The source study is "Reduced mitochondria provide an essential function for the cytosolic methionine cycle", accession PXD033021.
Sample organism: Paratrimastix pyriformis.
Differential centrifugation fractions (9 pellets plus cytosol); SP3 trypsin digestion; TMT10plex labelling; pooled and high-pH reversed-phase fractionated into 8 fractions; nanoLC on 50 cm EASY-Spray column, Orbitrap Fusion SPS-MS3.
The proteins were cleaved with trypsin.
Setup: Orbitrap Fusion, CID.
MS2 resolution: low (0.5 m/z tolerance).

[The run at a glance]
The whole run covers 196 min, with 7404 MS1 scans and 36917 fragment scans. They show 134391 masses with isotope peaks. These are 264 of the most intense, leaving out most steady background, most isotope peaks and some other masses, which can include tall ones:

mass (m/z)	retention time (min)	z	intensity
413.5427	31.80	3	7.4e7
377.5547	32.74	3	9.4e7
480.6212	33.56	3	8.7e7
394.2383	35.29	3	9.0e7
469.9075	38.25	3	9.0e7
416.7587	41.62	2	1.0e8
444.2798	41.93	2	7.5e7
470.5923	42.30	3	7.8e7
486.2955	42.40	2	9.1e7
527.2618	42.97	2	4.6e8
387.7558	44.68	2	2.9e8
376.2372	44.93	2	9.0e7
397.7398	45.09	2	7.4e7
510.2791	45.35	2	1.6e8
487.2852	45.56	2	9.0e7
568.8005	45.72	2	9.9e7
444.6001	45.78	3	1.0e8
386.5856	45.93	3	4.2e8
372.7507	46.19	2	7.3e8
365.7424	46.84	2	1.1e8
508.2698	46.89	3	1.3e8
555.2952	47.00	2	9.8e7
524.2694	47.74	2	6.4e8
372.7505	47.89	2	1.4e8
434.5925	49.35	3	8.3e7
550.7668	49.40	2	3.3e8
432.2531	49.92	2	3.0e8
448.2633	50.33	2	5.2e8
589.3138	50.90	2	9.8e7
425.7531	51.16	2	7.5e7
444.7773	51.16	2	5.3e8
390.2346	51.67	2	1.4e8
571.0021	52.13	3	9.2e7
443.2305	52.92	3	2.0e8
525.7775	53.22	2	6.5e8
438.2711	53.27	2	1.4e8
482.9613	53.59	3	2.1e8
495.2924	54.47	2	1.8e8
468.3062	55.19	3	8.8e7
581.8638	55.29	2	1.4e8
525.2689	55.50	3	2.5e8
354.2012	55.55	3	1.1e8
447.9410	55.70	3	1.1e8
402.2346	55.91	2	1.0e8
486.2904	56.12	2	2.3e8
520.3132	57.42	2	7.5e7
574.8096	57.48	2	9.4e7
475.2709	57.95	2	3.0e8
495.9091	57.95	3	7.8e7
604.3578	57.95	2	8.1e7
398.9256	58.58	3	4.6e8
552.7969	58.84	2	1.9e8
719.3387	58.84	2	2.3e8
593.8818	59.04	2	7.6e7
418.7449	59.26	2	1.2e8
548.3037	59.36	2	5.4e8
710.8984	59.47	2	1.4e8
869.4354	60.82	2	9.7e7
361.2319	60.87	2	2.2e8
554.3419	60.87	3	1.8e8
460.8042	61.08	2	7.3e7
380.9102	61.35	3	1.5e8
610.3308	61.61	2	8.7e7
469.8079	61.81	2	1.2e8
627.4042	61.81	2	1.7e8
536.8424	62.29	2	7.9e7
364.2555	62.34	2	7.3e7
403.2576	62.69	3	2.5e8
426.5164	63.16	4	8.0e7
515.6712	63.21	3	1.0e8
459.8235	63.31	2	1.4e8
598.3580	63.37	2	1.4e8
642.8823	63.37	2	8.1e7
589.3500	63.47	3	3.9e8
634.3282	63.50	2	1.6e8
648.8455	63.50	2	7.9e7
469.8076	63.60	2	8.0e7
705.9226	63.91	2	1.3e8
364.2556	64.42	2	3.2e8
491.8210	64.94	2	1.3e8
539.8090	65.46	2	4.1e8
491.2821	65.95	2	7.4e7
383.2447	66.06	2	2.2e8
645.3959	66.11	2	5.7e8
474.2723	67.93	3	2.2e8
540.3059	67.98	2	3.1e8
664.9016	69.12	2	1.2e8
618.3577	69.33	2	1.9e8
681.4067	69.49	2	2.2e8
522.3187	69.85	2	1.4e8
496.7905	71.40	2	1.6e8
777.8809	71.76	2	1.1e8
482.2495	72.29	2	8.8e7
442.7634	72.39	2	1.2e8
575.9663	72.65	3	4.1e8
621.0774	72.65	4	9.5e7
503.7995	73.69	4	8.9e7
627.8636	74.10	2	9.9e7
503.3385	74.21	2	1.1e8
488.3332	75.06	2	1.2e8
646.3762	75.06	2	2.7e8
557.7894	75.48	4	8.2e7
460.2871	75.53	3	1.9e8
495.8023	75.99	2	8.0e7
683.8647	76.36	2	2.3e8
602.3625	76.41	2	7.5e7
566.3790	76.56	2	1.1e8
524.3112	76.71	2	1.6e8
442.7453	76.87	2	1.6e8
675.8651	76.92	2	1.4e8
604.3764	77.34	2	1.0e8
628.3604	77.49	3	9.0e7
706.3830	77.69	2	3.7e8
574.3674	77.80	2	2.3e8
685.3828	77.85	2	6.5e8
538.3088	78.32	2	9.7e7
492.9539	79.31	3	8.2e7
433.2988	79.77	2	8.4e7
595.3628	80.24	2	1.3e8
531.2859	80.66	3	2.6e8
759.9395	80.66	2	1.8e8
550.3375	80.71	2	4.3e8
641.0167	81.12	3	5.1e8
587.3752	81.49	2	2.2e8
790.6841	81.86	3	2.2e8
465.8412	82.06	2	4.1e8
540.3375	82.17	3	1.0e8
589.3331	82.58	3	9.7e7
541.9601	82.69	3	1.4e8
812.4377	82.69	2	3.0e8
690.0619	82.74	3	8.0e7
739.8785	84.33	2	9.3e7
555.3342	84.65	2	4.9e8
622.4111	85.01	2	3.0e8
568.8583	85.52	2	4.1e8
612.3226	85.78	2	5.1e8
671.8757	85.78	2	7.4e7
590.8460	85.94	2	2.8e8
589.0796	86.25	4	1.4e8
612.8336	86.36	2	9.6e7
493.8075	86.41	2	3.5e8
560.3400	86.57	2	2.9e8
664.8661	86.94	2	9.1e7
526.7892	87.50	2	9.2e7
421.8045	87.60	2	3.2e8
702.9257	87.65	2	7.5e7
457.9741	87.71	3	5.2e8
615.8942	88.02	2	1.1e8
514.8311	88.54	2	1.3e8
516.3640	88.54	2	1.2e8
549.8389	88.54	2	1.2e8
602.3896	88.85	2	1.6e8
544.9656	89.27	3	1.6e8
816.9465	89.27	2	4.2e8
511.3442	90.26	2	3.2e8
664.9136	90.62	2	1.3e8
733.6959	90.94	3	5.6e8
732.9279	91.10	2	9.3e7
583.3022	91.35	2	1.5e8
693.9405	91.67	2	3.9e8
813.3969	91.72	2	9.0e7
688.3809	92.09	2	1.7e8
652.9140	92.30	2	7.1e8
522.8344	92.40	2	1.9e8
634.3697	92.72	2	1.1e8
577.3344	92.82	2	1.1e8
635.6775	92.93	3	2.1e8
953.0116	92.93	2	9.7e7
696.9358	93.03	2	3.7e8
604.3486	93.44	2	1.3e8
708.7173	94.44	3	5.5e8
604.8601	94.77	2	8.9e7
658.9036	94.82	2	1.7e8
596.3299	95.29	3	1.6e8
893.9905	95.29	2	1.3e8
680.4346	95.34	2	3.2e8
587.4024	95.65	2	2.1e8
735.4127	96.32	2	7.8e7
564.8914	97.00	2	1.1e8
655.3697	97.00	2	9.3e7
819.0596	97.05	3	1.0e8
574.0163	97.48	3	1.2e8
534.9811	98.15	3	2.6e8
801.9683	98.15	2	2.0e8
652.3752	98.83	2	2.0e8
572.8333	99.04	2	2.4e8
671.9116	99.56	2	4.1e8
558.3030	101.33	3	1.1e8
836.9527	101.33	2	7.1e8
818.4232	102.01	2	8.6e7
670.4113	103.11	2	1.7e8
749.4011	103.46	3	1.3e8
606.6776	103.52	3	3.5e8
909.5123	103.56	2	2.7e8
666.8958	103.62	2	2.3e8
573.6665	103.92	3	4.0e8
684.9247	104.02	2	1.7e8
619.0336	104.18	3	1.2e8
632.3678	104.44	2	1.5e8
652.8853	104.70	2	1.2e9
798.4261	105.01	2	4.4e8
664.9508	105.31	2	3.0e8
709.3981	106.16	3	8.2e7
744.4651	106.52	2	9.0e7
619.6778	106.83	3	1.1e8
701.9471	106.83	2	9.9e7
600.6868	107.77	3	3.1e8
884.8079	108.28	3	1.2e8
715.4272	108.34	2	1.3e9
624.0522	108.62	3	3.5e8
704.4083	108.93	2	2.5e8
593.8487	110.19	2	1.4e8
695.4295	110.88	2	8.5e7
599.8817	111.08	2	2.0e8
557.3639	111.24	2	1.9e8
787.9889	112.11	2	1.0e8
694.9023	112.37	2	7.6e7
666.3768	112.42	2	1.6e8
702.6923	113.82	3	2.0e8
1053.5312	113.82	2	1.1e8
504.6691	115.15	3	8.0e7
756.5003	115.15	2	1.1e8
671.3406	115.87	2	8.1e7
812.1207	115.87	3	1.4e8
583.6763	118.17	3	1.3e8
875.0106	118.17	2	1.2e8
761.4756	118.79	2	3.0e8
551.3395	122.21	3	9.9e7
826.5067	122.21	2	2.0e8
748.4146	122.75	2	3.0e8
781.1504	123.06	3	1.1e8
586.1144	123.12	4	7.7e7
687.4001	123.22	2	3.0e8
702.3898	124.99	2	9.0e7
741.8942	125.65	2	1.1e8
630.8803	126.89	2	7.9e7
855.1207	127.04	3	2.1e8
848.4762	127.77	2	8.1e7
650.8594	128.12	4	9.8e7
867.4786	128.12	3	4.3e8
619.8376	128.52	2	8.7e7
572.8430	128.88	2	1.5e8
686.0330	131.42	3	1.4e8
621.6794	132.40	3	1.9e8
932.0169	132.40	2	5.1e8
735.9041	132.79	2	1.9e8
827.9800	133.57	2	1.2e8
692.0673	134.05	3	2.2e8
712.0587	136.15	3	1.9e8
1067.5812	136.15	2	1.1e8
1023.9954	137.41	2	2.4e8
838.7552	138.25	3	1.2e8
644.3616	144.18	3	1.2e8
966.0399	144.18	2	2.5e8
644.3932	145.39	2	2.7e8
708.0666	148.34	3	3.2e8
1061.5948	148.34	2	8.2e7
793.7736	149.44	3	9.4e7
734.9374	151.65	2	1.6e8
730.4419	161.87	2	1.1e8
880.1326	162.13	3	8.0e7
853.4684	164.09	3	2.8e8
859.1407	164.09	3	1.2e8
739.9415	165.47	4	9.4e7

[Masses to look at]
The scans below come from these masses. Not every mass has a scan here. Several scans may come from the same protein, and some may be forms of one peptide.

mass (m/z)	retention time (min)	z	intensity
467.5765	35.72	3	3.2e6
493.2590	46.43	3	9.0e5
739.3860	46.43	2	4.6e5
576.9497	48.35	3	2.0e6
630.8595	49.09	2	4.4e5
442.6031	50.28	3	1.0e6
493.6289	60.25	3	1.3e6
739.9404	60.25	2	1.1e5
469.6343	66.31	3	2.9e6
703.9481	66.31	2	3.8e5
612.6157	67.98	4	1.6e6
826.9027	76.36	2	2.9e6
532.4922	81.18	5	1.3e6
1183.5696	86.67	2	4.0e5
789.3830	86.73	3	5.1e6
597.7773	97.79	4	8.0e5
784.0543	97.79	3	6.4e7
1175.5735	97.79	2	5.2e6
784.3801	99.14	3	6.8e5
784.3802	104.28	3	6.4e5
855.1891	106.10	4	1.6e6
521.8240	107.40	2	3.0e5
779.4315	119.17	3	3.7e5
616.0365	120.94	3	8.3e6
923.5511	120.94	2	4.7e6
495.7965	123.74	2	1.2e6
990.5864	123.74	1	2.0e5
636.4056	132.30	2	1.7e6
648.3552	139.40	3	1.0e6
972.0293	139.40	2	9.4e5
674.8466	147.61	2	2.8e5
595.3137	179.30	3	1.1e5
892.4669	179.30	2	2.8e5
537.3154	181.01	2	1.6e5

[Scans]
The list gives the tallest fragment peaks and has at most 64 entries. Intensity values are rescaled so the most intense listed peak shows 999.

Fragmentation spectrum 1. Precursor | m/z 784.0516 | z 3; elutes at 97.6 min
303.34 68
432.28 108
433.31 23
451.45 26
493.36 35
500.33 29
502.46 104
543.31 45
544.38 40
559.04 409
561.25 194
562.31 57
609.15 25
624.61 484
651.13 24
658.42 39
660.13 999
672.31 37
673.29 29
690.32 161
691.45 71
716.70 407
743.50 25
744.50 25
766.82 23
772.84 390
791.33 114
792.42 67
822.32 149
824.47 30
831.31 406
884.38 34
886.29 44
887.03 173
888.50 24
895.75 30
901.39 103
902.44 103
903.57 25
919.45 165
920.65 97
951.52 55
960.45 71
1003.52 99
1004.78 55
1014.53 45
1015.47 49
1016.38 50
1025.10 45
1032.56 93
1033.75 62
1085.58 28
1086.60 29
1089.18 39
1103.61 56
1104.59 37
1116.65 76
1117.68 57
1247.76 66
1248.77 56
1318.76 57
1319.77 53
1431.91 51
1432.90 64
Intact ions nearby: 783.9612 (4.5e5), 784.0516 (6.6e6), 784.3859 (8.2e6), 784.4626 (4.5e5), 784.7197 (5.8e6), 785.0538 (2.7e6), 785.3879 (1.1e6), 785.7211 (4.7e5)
Proposed sequence: [+229.1629]-AAQGTTEDLMALQTEEEQR
Confidence: 0.99
Peak assignments: [(303.34, "y2"), (432.28, "y3"), (433.31, "y3 iso1"), (500.33, "b3"), (502.46, "b8++"), (559.04, "b9++"), (561.25, "y4"), (562.31, "y4 iso1"), (624.61, "b10++"), (658.42, "b5"), (660.13, "b11++"), (672.31, "y5-H2O"), (690.32, "y5"), (691.45, "y5 iso1"), (716.70, "b12++"), (791.33, "y6"), (792.42, "y6 iso1"), (822.32, "b14-H2O++ or b14-NH3++"), (831.31, "b14++"), (888.50, "b7"), (901.39, "y7-H2O"), (919.45, "y7"), (920.65, "y7 iso1"), (1003.52, "b8"), (1014.53, "y8-H2O"), (1032.56, "y8"), (1033.75, "y8 iso1"), (1085.58, "y9-H2O"), (1086.60, "y9-NH3"), (1103.61, "y9"), (1104.59, "y9 iso1"), (1116.65, "b9"), (1117.68, "b9 iso1"), (1247.76, "b10"), (1248.77, "b10 iso1"), (1318.76, "b11"), (1319.77, "b11 iso1"), (1431.91, "b12")]

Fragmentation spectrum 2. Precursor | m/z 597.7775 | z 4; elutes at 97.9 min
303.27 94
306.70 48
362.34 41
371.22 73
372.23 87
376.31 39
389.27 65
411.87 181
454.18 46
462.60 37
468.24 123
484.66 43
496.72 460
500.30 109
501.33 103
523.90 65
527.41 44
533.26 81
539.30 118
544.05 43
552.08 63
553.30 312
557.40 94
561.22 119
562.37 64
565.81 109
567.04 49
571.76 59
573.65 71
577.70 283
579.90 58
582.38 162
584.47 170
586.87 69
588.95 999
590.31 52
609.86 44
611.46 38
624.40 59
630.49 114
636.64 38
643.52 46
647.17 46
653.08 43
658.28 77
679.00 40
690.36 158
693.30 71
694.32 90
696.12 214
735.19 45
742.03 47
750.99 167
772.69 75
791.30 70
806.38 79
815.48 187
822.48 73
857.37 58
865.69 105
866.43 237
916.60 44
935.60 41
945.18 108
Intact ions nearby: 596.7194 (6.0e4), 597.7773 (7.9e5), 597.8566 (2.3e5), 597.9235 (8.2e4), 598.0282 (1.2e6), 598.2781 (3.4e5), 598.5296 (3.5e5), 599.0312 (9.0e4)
Proposed sequence: no confident match

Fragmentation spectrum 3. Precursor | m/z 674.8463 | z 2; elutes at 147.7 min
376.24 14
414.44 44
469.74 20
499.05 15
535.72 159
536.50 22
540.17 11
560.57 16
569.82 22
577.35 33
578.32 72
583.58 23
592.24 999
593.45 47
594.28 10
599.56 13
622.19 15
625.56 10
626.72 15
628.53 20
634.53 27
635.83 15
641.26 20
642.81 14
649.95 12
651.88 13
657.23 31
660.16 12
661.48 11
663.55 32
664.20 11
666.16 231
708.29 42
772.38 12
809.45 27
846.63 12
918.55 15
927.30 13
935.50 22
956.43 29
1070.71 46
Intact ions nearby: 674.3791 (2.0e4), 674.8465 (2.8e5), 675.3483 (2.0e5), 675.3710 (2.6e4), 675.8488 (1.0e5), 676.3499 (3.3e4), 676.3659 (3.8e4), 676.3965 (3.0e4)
Proposed sequence: [+229.1629]-AIYMTM[+15.9949]NLF
Confidence: 0.99
Peak assignments: [(414.44, "b2"), (577.35, "b3"), (641.26, "y5"), (666.16, "parent-H2O++"), (708.29, "b4"), (809.45, "b5"), (935.50, "y7"), (956.43, "b6"), (1070.71, "b7")]

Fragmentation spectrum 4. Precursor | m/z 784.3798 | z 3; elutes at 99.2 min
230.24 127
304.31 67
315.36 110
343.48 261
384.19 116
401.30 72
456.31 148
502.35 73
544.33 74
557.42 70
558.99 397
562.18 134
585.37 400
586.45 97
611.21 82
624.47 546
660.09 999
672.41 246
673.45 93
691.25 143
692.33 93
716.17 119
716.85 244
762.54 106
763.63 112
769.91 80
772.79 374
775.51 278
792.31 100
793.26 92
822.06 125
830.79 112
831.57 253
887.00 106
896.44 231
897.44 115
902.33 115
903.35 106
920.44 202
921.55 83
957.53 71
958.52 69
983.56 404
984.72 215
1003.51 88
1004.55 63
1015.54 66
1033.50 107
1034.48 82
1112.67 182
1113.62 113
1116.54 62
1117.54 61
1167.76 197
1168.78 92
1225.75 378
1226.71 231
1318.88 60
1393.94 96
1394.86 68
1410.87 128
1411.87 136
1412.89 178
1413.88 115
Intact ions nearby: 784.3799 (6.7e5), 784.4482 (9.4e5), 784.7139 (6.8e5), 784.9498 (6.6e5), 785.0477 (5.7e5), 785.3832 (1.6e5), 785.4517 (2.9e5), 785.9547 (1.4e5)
Relative to scan 1, this peptide measures about 0.98 Da heavier. The peaks in common include that scan's b8, b8++, b9, b9++, b10++, b11++ and b12++.
Proposed sequence: [+229.1629]-AAQGTTEDLMALQTEEEQ[+0.9840]R
Confidence: 0.90
Peak assignments: [(304.31, "y2"), (502.35, "b8++"), (557.42, "b4"), (558.99, "b9++"), (562.18, "y4"), (624.47, "b10++"), (660.09, "b11++"), (691.25, "y5"), (716.85, "b12++"), (792.31, "y6"), (822.06, "b14-H2O++"), (830.79, "b14++"), (902.33, "y7-H2O"), (920.44, "y7"), (921.55, "y7 iso1"), (1003.51, "b8"), (1004.55, "b8 iso1"), (1033.50, "y8"), (1034.48, "y8 iso1"), (1116.54, "b9")]

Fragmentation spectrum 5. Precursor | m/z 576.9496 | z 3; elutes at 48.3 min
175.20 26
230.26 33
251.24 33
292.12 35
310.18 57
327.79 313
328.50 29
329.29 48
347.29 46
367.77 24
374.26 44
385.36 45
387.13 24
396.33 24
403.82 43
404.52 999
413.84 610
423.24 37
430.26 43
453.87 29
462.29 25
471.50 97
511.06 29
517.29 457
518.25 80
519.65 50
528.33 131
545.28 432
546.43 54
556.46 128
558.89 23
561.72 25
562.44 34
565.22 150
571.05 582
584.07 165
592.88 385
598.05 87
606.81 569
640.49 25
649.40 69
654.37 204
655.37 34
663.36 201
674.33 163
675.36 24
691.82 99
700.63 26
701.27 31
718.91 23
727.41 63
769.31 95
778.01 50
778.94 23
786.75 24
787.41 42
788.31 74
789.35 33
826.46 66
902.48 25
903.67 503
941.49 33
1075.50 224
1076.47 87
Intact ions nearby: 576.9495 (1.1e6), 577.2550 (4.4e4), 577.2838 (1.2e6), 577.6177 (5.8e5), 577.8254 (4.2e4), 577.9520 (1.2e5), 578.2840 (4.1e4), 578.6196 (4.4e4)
Proposed sequence: no reliable match

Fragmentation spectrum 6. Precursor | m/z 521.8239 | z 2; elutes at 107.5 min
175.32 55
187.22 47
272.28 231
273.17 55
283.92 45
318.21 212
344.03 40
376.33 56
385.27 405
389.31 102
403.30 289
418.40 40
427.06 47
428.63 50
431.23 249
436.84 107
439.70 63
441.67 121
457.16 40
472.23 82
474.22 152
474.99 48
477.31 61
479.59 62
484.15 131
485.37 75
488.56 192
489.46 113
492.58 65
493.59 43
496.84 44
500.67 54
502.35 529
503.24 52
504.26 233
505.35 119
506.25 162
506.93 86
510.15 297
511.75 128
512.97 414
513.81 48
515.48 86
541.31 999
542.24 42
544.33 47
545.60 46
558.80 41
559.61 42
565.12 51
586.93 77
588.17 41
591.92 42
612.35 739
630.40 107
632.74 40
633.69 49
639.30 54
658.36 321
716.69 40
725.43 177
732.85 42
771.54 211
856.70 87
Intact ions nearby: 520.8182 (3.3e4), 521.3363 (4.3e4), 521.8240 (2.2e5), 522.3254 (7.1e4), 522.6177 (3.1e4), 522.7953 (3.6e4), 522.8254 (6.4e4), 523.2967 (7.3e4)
Proposed sequence: LGFIAGVIPR
Confidence: 0.99
Peak assignments: [(272.28, "y2"), (318.21, "b3"), (385.27, "y3"), (403.30, "a4"), (431.23, "b4"), (436.84, "y8++"), (484.15, "y4 or b5-H2O"), (502.35, "b5"), (503.24, "b5 iso1"), (512.97, "parent-H2O++"), (541.31, "y5"), (542.24, "y5 iso1"), (612.35, "y6"), (630.40, "a7"), (658.36, "b7"), (725.43, "y7"), (771.54, "b8")]

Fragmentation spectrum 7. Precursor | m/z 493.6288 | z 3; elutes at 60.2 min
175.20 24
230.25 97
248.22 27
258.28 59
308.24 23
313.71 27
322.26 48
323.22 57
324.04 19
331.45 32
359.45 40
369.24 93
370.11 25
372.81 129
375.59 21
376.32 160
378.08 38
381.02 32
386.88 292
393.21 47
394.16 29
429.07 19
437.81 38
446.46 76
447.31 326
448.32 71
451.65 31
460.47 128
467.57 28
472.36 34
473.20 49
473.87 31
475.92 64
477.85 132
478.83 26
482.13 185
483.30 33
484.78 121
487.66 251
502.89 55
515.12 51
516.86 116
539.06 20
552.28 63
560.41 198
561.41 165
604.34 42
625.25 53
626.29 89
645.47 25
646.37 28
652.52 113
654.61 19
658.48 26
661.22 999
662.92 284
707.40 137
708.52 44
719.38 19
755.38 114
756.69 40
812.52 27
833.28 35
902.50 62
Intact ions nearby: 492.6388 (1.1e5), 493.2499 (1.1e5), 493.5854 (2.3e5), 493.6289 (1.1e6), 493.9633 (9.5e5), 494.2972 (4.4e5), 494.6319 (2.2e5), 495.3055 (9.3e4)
Proposed sequence: [+229.1629]-ERQEFLAK[+229.1629]
Confidence: 0.99
Peak assignments: [(376.32, "y1"), (386.88, "b4++"), (447.31, "y2"), (448.32, "y2 iso1"), (460.47, "b5++"), (487.66, "parent-H2O+++"), (516.86, "b6++"), (560.41, "y3"), (626.29, "b3-NH3"), (707.40, "y4"), (708.52, "y4 iso1"), (755.38, "b4-NH3")]

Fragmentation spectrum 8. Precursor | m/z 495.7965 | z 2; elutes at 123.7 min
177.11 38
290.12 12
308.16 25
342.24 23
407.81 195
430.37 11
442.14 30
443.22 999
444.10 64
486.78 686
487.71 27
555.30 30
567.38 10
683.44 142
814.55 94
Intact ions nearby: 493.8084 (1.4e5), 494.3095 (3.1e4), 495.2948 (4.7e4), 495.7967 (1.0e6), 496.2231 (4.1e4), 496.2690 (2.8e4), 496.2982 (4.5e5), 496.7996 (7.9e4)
Proposed sequence: [+229.1629]-LVLQMAS
Confidence: 0.99
Peak assignments: [(177.11, "y2"), (290.12, "y3-H2O"), (308.16, "y3"), (442.14, "b2"), (486.78, "parent-H2O++"), (555.30, "b3"), (683.44, "b4"), (814.55, "b5")]

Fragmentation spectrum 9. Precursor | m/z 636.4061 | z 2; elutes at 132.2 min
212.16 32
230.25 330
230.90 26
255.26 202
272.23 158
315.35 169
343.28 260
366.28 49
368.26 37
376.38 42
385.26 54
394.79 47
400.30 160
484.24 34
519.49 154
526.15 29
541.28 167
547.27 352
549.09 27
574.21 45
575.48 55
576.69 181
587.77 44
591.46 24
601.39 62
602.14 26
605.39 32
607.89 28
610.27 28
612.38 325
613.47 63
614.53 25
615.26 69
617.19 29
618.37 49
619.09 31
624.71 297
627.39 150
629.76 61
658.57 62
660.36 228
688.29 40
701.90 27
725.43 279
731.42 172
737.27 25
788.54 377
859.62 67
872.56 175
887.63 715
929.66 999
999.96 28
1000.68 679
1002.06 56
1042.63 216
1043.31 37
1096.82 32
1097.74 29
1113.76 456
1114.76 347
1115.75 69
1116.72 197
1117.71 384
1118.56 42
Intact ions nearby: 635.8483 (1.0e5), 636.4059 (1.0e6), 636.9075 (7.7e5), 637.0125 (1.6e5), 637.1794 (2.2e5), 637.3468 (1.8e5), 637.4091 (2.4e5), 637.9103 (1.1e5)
Relative to scan 6, this peptide measures about 229.16 Da heavier. The peaks in common include that scan's y2, y3, y5, y6 and y7. Shifted by that mass: that scan's b3 to 547.27, b4 to 660.36, b5 to 731.42, b7 to 887.63, b8 to 1000.68.
Proposed sequence: [+229.1629]-LGFIAGVIPR
Confidence: 0.99
Peak assignments: [(255.26, "y2-NH3"), (272.23, "y2"), (315.35, "a1"), (343.28, "b1"), (368.26, "y3-NH3"), (385.26, "y3"), (400.30, "b2"), (484.24, "y4"), (519.49, "a3"), (541.28, "y5"), (547.27, "b3"), (612.38, "y6"), (613.47, "y6 iso1"), (627.39, "parent-H2O++"), (660.36, "b4"), (725.43, "y7"), (731.42, "b5"), (788.54, "b6"), (859.62, "a7"), (872.56, "y8"), (887.63, "b7"), (929.66, "y9"), (1000.68, "b8"), (1097.74, "b9")]

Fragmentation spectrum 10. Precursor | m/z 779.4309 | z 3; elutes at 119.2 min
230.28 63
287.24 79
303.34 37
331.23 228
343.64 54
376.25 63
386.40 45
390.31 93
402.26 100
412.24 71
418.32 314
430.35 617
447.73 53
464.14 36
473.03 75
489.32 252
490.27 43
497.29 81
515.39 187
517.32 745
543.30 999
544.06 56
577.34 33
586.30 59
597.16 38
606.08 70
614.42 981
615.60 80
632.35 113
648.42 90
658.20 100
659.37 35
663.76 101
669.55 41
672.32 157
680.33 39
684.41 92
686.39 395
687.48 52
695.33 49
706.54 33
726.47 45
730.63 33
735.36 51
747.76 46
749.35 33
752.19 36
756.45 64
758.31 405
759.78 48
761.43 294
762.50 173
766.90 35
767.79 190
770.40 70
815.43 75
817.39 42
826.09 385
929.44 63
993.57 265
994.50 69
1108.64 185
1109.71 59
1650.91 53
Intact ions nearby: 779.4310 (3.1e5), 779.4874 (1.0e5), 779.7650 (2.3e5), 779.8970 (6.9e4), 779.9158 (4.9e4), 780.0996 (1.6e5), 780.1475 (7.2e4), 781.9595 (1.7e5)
Proposed sequence: [+229.1629]-EIPDPLVDPTTNEPVNK[+229.1629]
Confidence: 0.99
Peak assignments: [(331.23, "a1"), (343.64, "y4++"), (376.25, "y1"), (497.29, "b7++"), (614.42, "y9++"), (663.76, "y10-H2O++ or y10-NH3++"), (672.32, "y10++"), (684.41, "b4"), (686.39, "y4"), (687.48, "y4 iso1"), (761.43, "b12++"), (815.43, "y5"), (826.09, "b13++"), (929.44, "y6"), (993.57, "b7"), (994.50, "b7 iso1"), (1108.64, "b8"), (1109.71, "b8 iso1"), (1650.91, "b13")]

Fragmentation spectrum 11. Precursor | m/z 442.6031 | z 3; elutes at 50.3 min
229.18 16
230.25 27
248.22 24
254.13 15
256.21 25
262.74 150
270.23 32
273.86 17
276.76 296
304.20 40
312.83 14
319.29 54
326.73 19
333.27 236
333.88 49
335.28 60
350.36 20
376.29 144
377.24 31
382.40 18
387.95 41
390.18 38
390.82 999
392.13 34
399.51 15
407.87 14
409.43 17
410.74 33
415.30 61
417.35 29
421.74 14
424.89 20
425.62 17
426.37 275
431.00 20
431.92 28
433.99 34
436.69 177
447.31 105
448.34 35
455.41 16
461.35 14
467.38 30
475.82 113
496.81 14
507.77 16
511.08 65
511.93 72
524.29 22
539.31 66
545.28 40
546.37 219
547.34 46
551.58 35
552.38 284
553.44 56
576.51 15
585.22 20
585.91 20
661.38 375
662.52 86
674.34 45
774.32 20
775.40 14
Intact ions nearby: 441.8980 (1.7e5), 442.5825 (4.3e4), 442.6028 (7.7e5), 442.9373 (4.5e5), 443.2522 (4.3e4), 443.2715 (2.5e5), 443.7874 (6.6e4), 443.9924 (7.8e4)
Proposed sequence: [+229.1629]-GQHLDVAK[+229.1629]
Confidence: 0.99
Peak assignments: [(276.76, "b3++"), (333.27, "b4++"), (376.29, "y1"), (377.24, "y1 iso1"), (387.95, "y5++"), (390.82, "b5++"), (415.30, "b2"), (436.69, "parent-H2O+++"), (447.31, "y2"), (448.34, "y2 iso1"), (475.82, "b7++"), (524.29, "a3"), (546.37, "y3"), (547.34, "y3 iso1"), (552.38, "b3"), (553.44, "b3 iso1"), (661.38, "y4"), (662.52, "y4 iso1")]

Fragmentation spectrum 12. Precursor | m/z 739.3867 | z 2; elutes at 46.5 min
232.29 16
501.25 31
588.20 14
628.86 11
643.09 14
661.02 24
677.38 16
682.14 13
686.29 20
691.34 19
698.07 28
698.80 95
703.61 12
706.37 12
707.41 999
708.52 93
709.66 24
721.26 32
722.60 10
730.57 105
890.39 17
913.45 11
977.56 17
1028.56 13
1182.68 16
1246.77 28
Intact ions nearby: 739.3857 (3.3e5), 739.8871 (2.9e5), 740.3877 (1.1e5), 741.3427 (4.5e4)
Proposed sequence: [+229.1629]-RDM[+15.9949]LEQVEGR
Confidence: 0.90
Peak assignments: [(501.25, "b2"), (730.57, "parent-H2O++"), (1246.77, "b8")]

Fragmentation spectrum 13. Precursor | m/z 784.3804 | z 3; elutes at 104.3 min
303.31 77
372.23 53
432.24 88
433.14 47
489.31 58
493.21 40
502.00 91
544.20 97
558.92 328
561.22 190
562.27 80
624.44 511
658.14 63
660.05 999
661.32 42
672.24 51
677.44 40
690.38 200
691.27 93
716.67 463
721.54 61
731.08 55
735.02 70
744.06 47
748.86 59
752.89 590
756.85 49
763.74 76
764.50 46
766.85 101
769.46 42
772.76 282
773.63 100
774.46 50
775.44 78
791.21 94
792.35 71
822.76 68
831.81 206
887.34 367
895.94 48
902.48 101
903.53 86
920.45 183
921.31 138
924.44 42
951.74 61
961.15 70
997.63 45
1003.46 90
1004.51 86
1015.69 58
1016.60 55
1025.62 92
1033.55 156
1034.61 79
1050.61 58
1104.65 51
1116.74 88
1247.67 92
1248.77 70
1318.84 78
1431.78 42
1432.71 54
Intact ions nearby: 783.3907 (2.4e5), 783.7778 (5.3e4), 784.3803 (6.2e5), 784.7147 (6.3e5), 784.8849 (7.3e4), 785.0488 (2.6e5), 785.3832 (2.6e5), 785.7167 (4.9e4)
Same precursor as scan 4, but 5 min later. A modification may sit on another residue here, which would move the fragments between the two sites. Shared peaks include scan 4's b8, b9, b9++, b10++, b11++, b12++, y7 and y8.
Proposed sequence: [+229.1629]-AAQGTTEDLMALQ[+0.9840]TEEEQR
Confidence: 0.90
Peak assignments: [(303.31, "y2"), (372.23, "b2"), (432.24, "y3"), (558.92, "b9++"), (561.22, "y4"), (562.27, "y4 iso1"), (624.44, "b10++"), (660.05, "b11++"), (690.38, "y5"), (691.27, "y5 iso1"), (716.67, "b12++"), (831.81, "b14++"), (887.34, "b15-H2O++"), (895.94, "b15++"), (902.48, "y7-H2O"), (920.45, "y7"), (921.31, "y7 iso1"), (1003.46, "b8"), (1033.55, "y8"), (1034.61, "y8 iso1"), (1104.65, "y9"), (1116.74, "b9"), (1247.67, "b10"), (1248.77, "b10 iso1"), (1318.84, "b11"), (1431.78, "b12")]

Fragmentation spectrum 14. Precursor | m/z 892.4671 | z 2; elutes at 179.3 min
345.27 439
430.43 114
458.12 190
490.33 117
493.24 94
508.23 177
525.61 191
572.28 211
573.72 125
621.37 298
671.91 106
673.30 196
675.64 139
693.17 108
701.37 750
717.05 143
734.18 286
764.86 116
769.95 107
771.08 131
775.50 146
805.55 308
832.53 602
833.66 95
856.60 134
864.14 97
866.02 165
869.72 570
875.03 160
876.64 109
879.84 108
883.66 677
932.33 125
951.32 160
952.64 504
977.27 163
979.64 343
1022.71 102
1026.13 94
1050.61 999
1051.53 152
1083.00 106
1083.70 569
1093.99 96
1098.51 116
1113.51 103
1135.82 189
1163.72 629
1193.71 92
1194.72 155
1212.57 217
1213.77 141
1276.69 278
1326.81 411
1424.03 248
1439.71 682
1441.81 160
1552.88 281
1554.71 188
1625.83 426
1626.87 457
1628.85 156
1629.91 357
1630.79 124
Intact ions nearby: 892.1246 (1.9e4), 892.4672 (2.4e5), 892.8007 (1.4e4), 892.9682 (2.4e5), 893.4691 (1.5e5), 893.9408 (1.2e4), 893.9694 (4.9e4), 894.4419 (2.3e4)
Proposed sequence: [+229.1629]-DLNEMFAILFEGR
Confidence: 0.99
Peak assignments: [(345.27, "b1"), (430.43, "a2"), (490.33, "y4-H2O"), (508.23, "y4"), (572.28, "b3"), (621.37, "y5"), (701.37, "b4"), (805.55, "y7"), (832.53, "b5"), (833.66, "b5 iso1"), (883.66, "parent-H2O++"), (952.64, "y8"), (979.64, "b6"), (1050.61, "b7"), (1051.53, "b7 iso1"), (1083.70, "y9"), (1163.72, "b8"), (1194.72, "y10-H2O"), (1212.57, "y10"), (1276.69, "b9"), (1326.81, "y11"), (1424.03, "b10"), (1439.71, "y12"), (1552.88, "b11")]

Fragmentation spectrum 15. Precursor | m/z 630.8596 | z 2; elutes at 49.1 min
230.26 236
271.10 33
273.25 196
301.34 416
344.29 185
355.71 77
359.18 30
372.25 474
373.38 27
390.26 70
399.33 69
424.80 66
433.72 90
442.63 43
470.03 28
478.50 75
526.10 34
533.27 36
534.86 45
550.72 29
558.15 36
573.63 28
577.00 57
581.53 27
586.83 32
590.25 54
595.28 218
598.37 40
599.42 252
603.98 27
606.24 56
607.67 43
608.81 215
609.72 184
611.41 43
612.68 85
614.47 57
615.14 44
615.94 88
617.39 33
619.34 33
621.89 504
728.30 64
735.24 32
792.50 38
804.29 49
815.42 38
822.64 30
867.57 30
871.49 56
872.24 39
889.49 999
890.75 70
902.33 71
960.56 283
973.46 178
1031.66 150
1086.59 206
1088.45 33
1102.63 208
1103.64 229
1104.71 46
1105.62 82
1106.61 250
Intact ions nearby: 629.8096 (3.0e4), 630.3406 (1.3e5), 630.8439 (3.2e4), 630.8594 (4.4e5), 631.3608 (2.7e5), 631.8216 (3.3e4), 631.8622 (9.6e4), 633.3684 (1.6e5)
Proposed sequence: [+229.1629]-AAPGTTSSALR
Confidence: 0.99
Peak assignments: [(271.10, "y2-NH3"), (273.25, "a1"), (301.34, "b1"), (344.29, "a2"), (372.25, "b2"), (373.38, "b2 iso1"), (533.27, "y5"), (617.39, "y6-NH3"), (621.89, "parent-H2O++"), (728.30, "b6"), (792.50, "y8"), (815.42, "b7"), (871.49, "y9-H2O"), (889.49, "y9"), (902.33, "b8"), (960.56, "y10"), (973.46, "b9"), (1086.59, "b10")]

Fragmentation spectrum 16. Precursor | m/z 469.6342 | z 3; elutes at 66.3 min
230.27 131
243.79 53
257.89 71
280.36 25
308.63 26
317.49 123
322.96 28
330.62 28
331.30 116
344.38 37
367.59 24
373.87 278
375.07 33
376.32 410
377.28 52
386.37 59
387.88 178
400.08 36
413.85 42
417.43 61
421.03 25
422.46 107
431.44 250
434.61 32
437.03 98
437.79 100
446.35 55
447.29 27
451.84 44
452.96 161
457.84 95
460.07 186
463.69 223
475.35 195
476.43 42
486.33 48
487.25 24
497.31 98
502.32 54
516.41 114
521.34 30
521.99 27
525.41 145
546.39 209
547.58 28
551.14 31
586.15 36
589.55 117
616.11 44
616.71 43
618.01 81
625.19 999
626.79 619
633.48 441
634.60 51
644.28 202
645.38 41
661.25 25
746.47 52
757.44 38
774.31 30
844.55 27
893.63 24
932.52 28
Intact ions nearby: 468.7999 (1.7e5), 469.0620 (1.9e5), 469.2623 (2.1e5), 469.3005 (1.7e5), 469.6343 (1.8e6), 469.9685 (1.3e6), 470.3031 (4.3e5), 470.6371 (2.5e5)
Proposed sequence: [+229.1629]-RQFISAVK[+229.1629]
Confidence: 0.99
Peak assignments: [(317.49, "y4++"), (331.30, "b3++"), (373.87, "y5++"), (376.32, "y1"), (377.28, "y1 iso1"), (386.37, "b1"), (387.88, "b4++"), (422.46, "b5-H2O++"), (431.44, "b5++"), (457.84, "b6-H2O++"), (463.69, "parent-H2O+++"), (475.35, "y2"), (476.43, "y2 iso1"), (486.33, "a2"), (497.31, "b2-NH3"), (516.41, "b7++"), (546.39, "y3"), (547.58, "y3 iso1"), (633.48, "y4 or a3"), (644.28, "b3-NH3"), (645.38, "b3-NH3 iso1"), (746.47, "y5"), (893.63, "y6"), (932.52, "b6")]

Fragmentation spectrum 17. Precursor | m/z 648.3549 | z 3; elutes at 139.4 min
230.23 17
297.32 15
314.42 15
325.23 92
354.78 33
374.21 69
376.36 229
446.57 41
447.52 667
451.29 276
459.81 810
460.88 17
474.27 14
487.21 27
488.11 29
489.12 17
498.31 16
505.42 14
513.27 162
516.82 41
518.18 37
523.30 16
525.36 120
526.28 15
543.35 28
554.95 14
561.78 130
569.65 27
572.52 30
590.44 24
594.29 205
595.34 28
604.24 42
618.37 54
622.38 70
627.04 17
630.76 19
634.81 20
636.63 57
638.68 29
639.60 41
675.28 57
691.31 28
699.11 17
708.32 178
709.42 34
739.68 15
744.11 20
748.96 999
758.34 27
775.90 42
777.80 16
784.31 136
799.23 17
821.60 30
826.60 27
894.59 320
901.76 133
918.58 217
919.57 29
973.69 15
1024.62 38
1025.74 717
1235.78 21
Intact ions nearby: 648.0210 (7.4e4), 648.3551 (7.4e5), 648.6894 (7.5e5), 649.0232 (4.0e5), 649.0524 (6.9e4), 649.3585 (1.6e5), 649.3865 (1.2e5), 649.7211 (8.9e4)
Proposed sequence: [+229.1629]-AEGYPFMPLNFAK[+229.1629]
Confidence: 0.99
Peak assignments: [(354.78, "y4++"), (376.36, "y1"), (447.52, "y2"), (459.81, "y6++"), (487.21, "b3"), (513.27, "b7++"), (525.36, "y7++"), (561.78, "b8++"), (594.29, "y3"), (595.34, "y3 iso1"), (618.37, "b9++"), (622.38, "a4"), (708.32, "y4"), (709.42, "y4 iso1"), (748.96, "b11++"), (784.31, "b12++"), (821.60, "y5"), (894.59, "b6"), (901.76, "y6-NH3"), (918.58, "y6"), (919.57, "y6 iso1"), (1025.74, "b7"), (1235.78, "b9")]

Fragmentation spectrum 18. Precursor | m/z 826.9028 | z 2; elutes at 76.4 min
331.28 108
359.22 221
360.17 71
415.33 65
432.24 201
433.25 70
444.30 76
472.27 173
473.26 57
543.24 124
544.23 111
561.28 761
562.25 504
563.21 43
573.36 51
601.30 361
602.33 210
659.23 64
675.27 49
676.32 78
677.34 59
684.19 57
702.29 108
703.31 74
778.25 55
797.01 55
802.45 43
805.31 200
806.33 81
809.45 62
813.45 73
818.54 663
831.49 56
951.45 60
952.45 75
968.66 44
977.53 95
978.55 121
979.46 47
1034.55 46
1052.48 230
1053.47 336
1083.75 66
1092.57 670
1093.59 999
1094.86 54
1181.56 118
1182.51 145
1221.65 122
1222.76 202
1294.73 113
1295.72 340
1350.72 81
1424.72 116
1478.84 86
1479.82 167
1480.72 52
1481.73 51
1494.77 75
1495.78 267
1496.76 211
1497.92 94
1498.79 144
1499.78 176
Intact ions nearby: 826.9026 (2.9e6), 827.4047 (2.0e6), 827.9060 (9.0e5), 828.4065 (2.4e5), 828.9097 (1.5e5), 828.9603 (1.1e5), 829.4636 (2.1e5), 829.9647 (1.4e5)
Proposed sequence: [+229.1629]-ELETQFDEQER
Confidence: 0.99
Peak assignments: [(331.28, "a1"), (359.22, "b1"), (360.17, "b1 iso1"), (415.33, "y3-NH3"), (432.24, "y3"), (433.25, "y3 iso1"), (444.30, "a2"), (472.27, "b2"), (473.26, "b2 iso1"), (543.24, "y4-H2O"), (561.28, "y4"), (573.36, "a3"), (601.30, "b3"), (659.23, "y5-NH3"), (676.32, "y5"), (702.29, "b4"), (802.45, "a5"), (805.31, "y6-H2O"), (813.45, "b5-NH3"), (951.45, "y7"), (977.53, "b6"), (1034.55, "y8-H2O"), (1052.48, "y8"), (1092.57, "b7"), (1181.56, "y9"), (1221.65, "b8"), (1294.73, "y10"), (1478.84, "b10")]

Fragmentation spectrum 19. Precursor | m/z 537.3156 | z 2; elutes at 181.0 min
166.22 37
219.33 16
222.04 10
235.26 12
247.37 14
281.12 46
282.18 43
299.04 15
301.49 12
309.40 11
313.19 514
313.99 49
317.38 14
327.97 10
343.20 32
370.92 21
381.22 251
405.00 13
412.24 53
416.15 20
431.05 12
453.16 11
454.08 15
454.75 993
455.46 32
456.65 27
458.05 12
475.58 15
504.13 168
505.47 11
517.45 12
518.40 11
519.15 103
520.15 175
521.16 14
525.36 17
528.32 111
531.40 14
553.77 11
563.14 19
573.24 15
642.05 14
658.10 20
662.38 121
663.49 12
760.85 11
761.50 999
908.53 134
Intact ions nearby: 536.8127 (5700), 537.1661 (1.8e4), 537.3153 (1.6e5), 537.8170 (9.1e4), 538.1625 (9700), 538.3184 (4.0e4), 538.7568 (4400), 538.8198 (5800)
Proposed sequence: [+229.1629]-SVFVVFF
Confidence: 0.99
Peak assignments: [(166.22, "y1"), (313.19, "y2"), (412.24, "y3"), (416.15, "b2"), (528.32, "parent-H2O++"), (662.38, "b4"), (663.49, "b4 iso1"), (761.50, "b5"), (908.53, "b6")]

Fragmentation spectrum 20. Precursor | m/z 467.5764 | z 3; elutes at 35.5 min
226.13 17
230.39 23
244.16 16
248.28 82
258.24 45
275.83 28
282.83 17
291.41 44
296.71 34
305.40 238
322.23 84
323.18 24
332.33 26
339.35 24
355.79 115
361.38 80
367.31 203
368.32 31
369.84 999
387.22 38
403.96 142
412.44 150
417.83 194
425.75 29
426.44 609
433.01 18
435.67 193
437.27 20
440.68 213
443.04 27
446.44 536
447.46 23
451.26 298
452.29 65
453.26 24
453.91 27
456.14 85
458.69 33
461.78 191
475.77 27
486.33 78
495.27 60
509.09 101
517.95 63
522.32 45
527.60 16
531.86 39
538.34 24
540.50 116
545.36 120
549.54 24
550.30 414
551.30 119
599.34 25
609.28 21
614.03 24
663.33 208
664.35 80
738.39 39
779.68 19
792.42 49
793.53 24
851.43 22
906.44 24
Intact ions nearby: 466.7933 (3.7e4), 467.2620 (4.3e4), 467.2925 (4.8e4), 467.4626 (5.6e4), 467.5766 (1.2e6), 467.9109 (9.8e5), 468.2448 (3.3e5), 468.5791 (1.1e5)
Proposed sequence: [+229.1629]-HQNELVEM[+15.9949]R
Confidence: 0.99
Peak assignments: [(248.28, "b2++"), (275.83, "y4++"), (305.40, "b3++"), (322.23, "y2"), (332.33, "y5++"), (339.35, "a1"), (367.31, "b1"), (368.32, "b1 iso1"), (369.84, "b4++"), (426.44, "b5++"), (451.26, "y3"), (452.29, "y3 iso1"), (453.91, "y7++"), (461.78, "parent-H2O+++"), (475.77, "b6++"), (495.27, "b2"), (517.95, "y8++"), (540.50, "b7++"), (550.30, "y4"), (551.30, "y4 iso1"), (614.03, "b8++"), (663.33, "y5"), (664.35, "y5 iso1"), (738.39, "b4"), (792.42, "y6"), (793.53, "y6 iso1"), (851.43, "b5"), (906.44, "y7")]

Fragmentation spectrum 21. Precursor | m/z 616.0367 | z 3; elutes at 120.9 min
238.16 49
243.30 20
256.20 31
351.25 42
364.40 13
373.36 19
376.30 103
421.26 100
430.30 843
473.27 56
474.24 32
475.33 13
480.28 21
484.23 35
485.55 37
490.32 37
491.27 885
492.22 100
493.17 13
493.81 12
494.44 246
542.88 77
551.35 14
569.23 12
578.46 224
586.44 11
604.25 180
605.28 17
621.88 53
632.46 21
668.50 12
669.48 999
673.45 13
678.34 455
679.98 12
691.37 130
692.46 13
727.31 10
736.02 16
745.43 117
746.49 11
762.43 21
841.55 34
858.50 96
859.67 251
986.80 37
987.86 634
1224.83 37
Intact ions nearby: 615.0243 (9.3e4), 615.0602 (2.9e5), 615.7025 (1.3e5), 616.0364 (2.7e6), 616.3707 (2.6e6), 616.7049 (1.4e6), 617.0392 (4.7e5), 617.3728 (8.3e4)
Proposed sequence: [+229.1629]-ITSTLLEPASIDK[+229.1629]
Confidence: 0.99
Peak assignments: [(376.30, "y1"), (430.30, "y6++"), (473.27, "y2-H2O"), (491.27, "y2"), (492.22, "y2 iso1"), (494.44, "b7++"), (578.46, "b9++"), (604.25, "y3"), (605.28, "y3 iso1"), (621.88, "b10++"), (632.46, "b4"), (669.48, "b11-H2O++"), (678.34, "b11++"), (691.37, "y4"), (692.46, "y4 iso1"), (745.43, "b5"), (746.49, "b5 iso1"), (762.43, "y5"), (841.55, "y6-H2O"), (858.50, "b6"), (859.67, "y6")]

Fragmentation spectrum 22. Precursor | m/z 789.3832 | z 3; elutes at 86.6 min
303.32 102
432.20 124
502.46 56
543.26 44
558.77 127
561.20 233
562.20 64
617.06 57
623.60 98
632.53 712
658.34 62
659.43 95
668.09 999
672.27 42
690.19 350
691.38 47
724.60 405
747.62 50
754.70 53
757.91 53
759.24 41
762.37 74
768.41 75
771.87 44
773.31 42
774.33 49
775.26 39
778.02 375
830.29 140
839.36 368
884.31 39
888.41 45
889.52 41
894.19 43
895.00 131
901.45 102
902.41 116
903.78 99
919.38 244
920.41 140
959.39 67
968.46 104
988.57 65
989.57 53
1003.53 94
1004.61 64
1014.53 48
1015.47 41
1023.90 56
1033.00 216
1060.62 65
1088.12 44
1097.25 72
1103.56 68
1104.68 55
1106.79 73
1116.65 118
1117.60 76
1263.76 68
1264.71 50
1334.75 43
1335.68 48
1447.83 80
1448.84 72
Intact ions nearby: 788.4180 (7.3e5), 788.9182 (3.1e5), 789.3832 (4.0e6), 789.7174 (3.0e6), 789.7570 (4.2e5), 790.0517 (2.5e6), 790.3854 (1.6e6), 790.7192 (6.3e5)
Relative to scan 1, this peptide measures about 15.99 Da heavier. Recurring here: that scan's b9, b9++, y2, y3, y4, y5, y7 and y9. Shifted by that mass, divided by the ion's charge: scan 1's b10 to 1263.76, b10++ to 632.53, b11 to 1334.75, b11++ to 668.09, b12 to 1447.83.
Proposed sequence: [+229.1629]-AAQGTTEDLM[+15.9949]ALQTEEEQR
Confidence: 0.99
Peak assignments: [(303.32, "y2"), (432.20, "y3"), (558.77, "b9++"), (561.20, "y4"), (562.20, "y4 iso1"), (623.60, "b10-H2O++"), (632.53, "b10++"), (658.34, "b5"), (668.09, "b11++"), (672.27, "y5-H2O"), (690.19, "y5"), (691.38, "y5 iso1"), (724.60, "b12++"), (759.24, "b6"), (773.31, "y6-H2O"), (774.33, "y6-NH3"), (839.36, "b14++"), (888.41, "b7"), (901.45, "y7-H2O"), (902.41, "y7-NH3"), (903.78, "b15++"), (919.38, "y7"), (920.41, "y7 iso1"), (968.46, "b16++"), (1003.53, "b8"), (1004.61, "b8 iso1"), (1014.53, "y8-H2O"), (1103.56, "y9"), (1104.68, "y9 iso1"), (1116.65, "b9"), (1117.60, "b9 iso1"), (1263.76, "b10"), (1264.71, "b10 iso1"), (1334.75, "b11"), (1447.83, "b12"), (1448.84, "b12 iso1")]

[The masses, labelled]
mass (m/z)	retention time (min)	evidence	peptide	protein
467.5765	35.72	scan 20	[+229.1629]-HQNELVEM[+15.9949]R	V-type proton ATPase subunit a (A0ABQ8U8U1)
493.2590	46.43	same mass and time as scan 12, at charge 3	[+229.1629]-RDM[+15.9949]LEQVEGR	V-type proton ATPase subunit a (A0ABQ8U8U1)
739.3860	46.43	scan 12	[+229.1629]-RDM[+15.9949]LEQVEGR	V-type proton ATPase subunit a (A0ABQ8U8U1)
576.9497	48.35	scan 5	unknown	-
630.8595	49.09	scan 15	[+229.1629]-AAPGTTSSALR	V-type proton ATPase subunit a (A0ABQ8U8U1)
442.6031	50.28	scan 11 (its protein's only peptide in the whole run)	[+229.1629]-GQHLDVAK[+229.1629]	Uncharacterized protein (A0ABQ8UX57) (rests on one peptide)
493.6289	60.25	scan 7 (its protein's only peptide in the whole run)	[+229.1629]-ERQEFLAK[+229.1629]	Uncharacterized protein (A0ABQ8UJR5) (rests on one peptide)
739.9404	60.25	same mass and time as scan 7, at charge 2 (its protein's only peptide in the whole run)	[+229.1629]-ERQEFLAK[+229.1629]	Uncharacterized protein (A0ABQ8UJR5) (rests on one peptide)
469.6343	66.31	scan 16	[+229.1629]-RQFISAVK[+229.1629]	V-type proton ATPase subunit a (A0ABQ8U8U1)
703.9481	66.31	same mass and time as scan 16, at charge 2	[+229.1629]-RQFISAVK[+229.1629]	V-type proton ATPase subunit a (A0ABQ8U8U1)
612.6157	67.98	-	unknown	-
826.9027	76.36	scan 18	[+229.1629]-ELETQFDEQER	V-type proton ATPase subunit a (A0ABQ8U8U1)
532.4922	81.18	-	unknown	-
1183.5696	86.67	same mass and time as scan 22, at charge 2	[+229.1629]-AAQGTTEDLM[+15.9949]ALQTEEEQR	V-type proton ATPase subunit a (A0ABQ8U8U1)
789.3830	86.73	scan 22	[+229.1629]-AAQGTTEDLM[+15.9949]ALQTEEEQR	V-type proton ATPase subunit a (A0ABQ8U8U1)
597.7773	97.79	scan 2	unknown	-
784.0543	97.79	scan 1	[+229.1629]-AAQGTTEDLMALQTEEEQR	V-type proton ATPase subunit a (A0ABQ8U8U1)
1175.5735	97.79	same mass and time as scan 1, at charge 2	[+229.1629]-AAQGTTEDLMALQTEEEQR	V-type proton ATPase subunit a (A0ABQ8U8U1)
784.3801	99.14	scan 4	[+229.1629]-AAQGTTEDLMALQTEEEQ[+0.9840]R	V-type proton ATPase subunit a (A0ABQ8U8U1)
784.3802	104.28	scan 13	[+229.1629]-AAQGTTEDLMALQ[+0.9840]TEEEQR	V-type proton ATPase subunit a (A0ABQ8U8U1)
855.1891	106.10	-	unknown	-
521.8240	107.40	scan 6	LGFIAGVIPR	V-type proton ATPase subunit a (A0ABQ8U8U1)
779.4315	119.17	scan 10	[+229.1629]-EIPDPLVDPTTNEPVNK[+229.1629]	V-type proton ATPase subunit a (A0ABQ8U8U1)
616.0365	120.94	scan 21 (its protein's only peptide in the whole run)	[+229.1629]-ITSTLLEPASIDK[+229.1629]	Proteasome subunit alpha type (A0ABQ8US79) (rests on one peptide)
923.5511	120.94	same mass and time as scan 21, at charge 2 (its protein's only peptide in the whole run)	[+229.1629]-ITSTLLEPASIDK[+229.1629]	Proteasome subunit alpha type (A0ABQ8US79) (rests on one peptide)
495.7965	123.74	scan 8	[+229.1629]-LVLQMAS	V-type proton ATPase subunit a (A0ABQ8U8U1)
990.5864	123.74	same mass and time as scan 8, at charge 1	[+229.1629]-LVLQMAS	V-type proton ATPase subunit a (A0ABQ8U8U1)
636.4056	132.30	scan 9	[+229.1629]-LGFIAGVIPR	V-type proton ATPase subunit a (A0ABQ8U8U1)
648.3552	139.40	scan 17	[+229.1629]-AEGYPFMPLNFAK[+229.1629]	V-type proton ATPase subunit a (A0ABQ8U8U1)
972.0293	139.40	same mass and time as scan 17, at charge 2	[+229.1629]-AEGYPFMPLNFAK[+229.1629]	V-type proton ATPase subunit a (A0ABQ8U8U1)
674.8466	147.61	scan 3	[+229.1629]-AIYMTM[+15.9949]NLF	V-type proton ATPase subunit a (A0ABQ8U8U1)
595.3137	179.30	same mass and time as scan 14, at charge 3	[+229.1629]-DLNEMFAILFEGR	V-type proton ATPase subunit a (A0ABQ8U8U1)
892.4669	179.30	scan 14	[+229.1629]-DLNEMFAILFEGR	V-type proton ATPase subunit a (A0ABQ8U8U1)
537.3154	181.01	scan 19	[+229.1629]-SVFVVFF	V-type proton ATPase subunit a (A0ABQ8U8U1)

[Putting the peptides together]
- Scans 1, 3, 4, 6, 8, 9, 10, 12, 13, 14, 15, 16, 17, 18, 19, 20 and 22: 13 peptides of V-type proton ATPase subunit a (PAPYR_10425, A0ABQ8U8U1). These scans cover residues 57-64, 99-109, 124-139, 145-163, 173-193, 217-240, 271-280, 318-326, 451-463 and 785-797 of its 804 residues.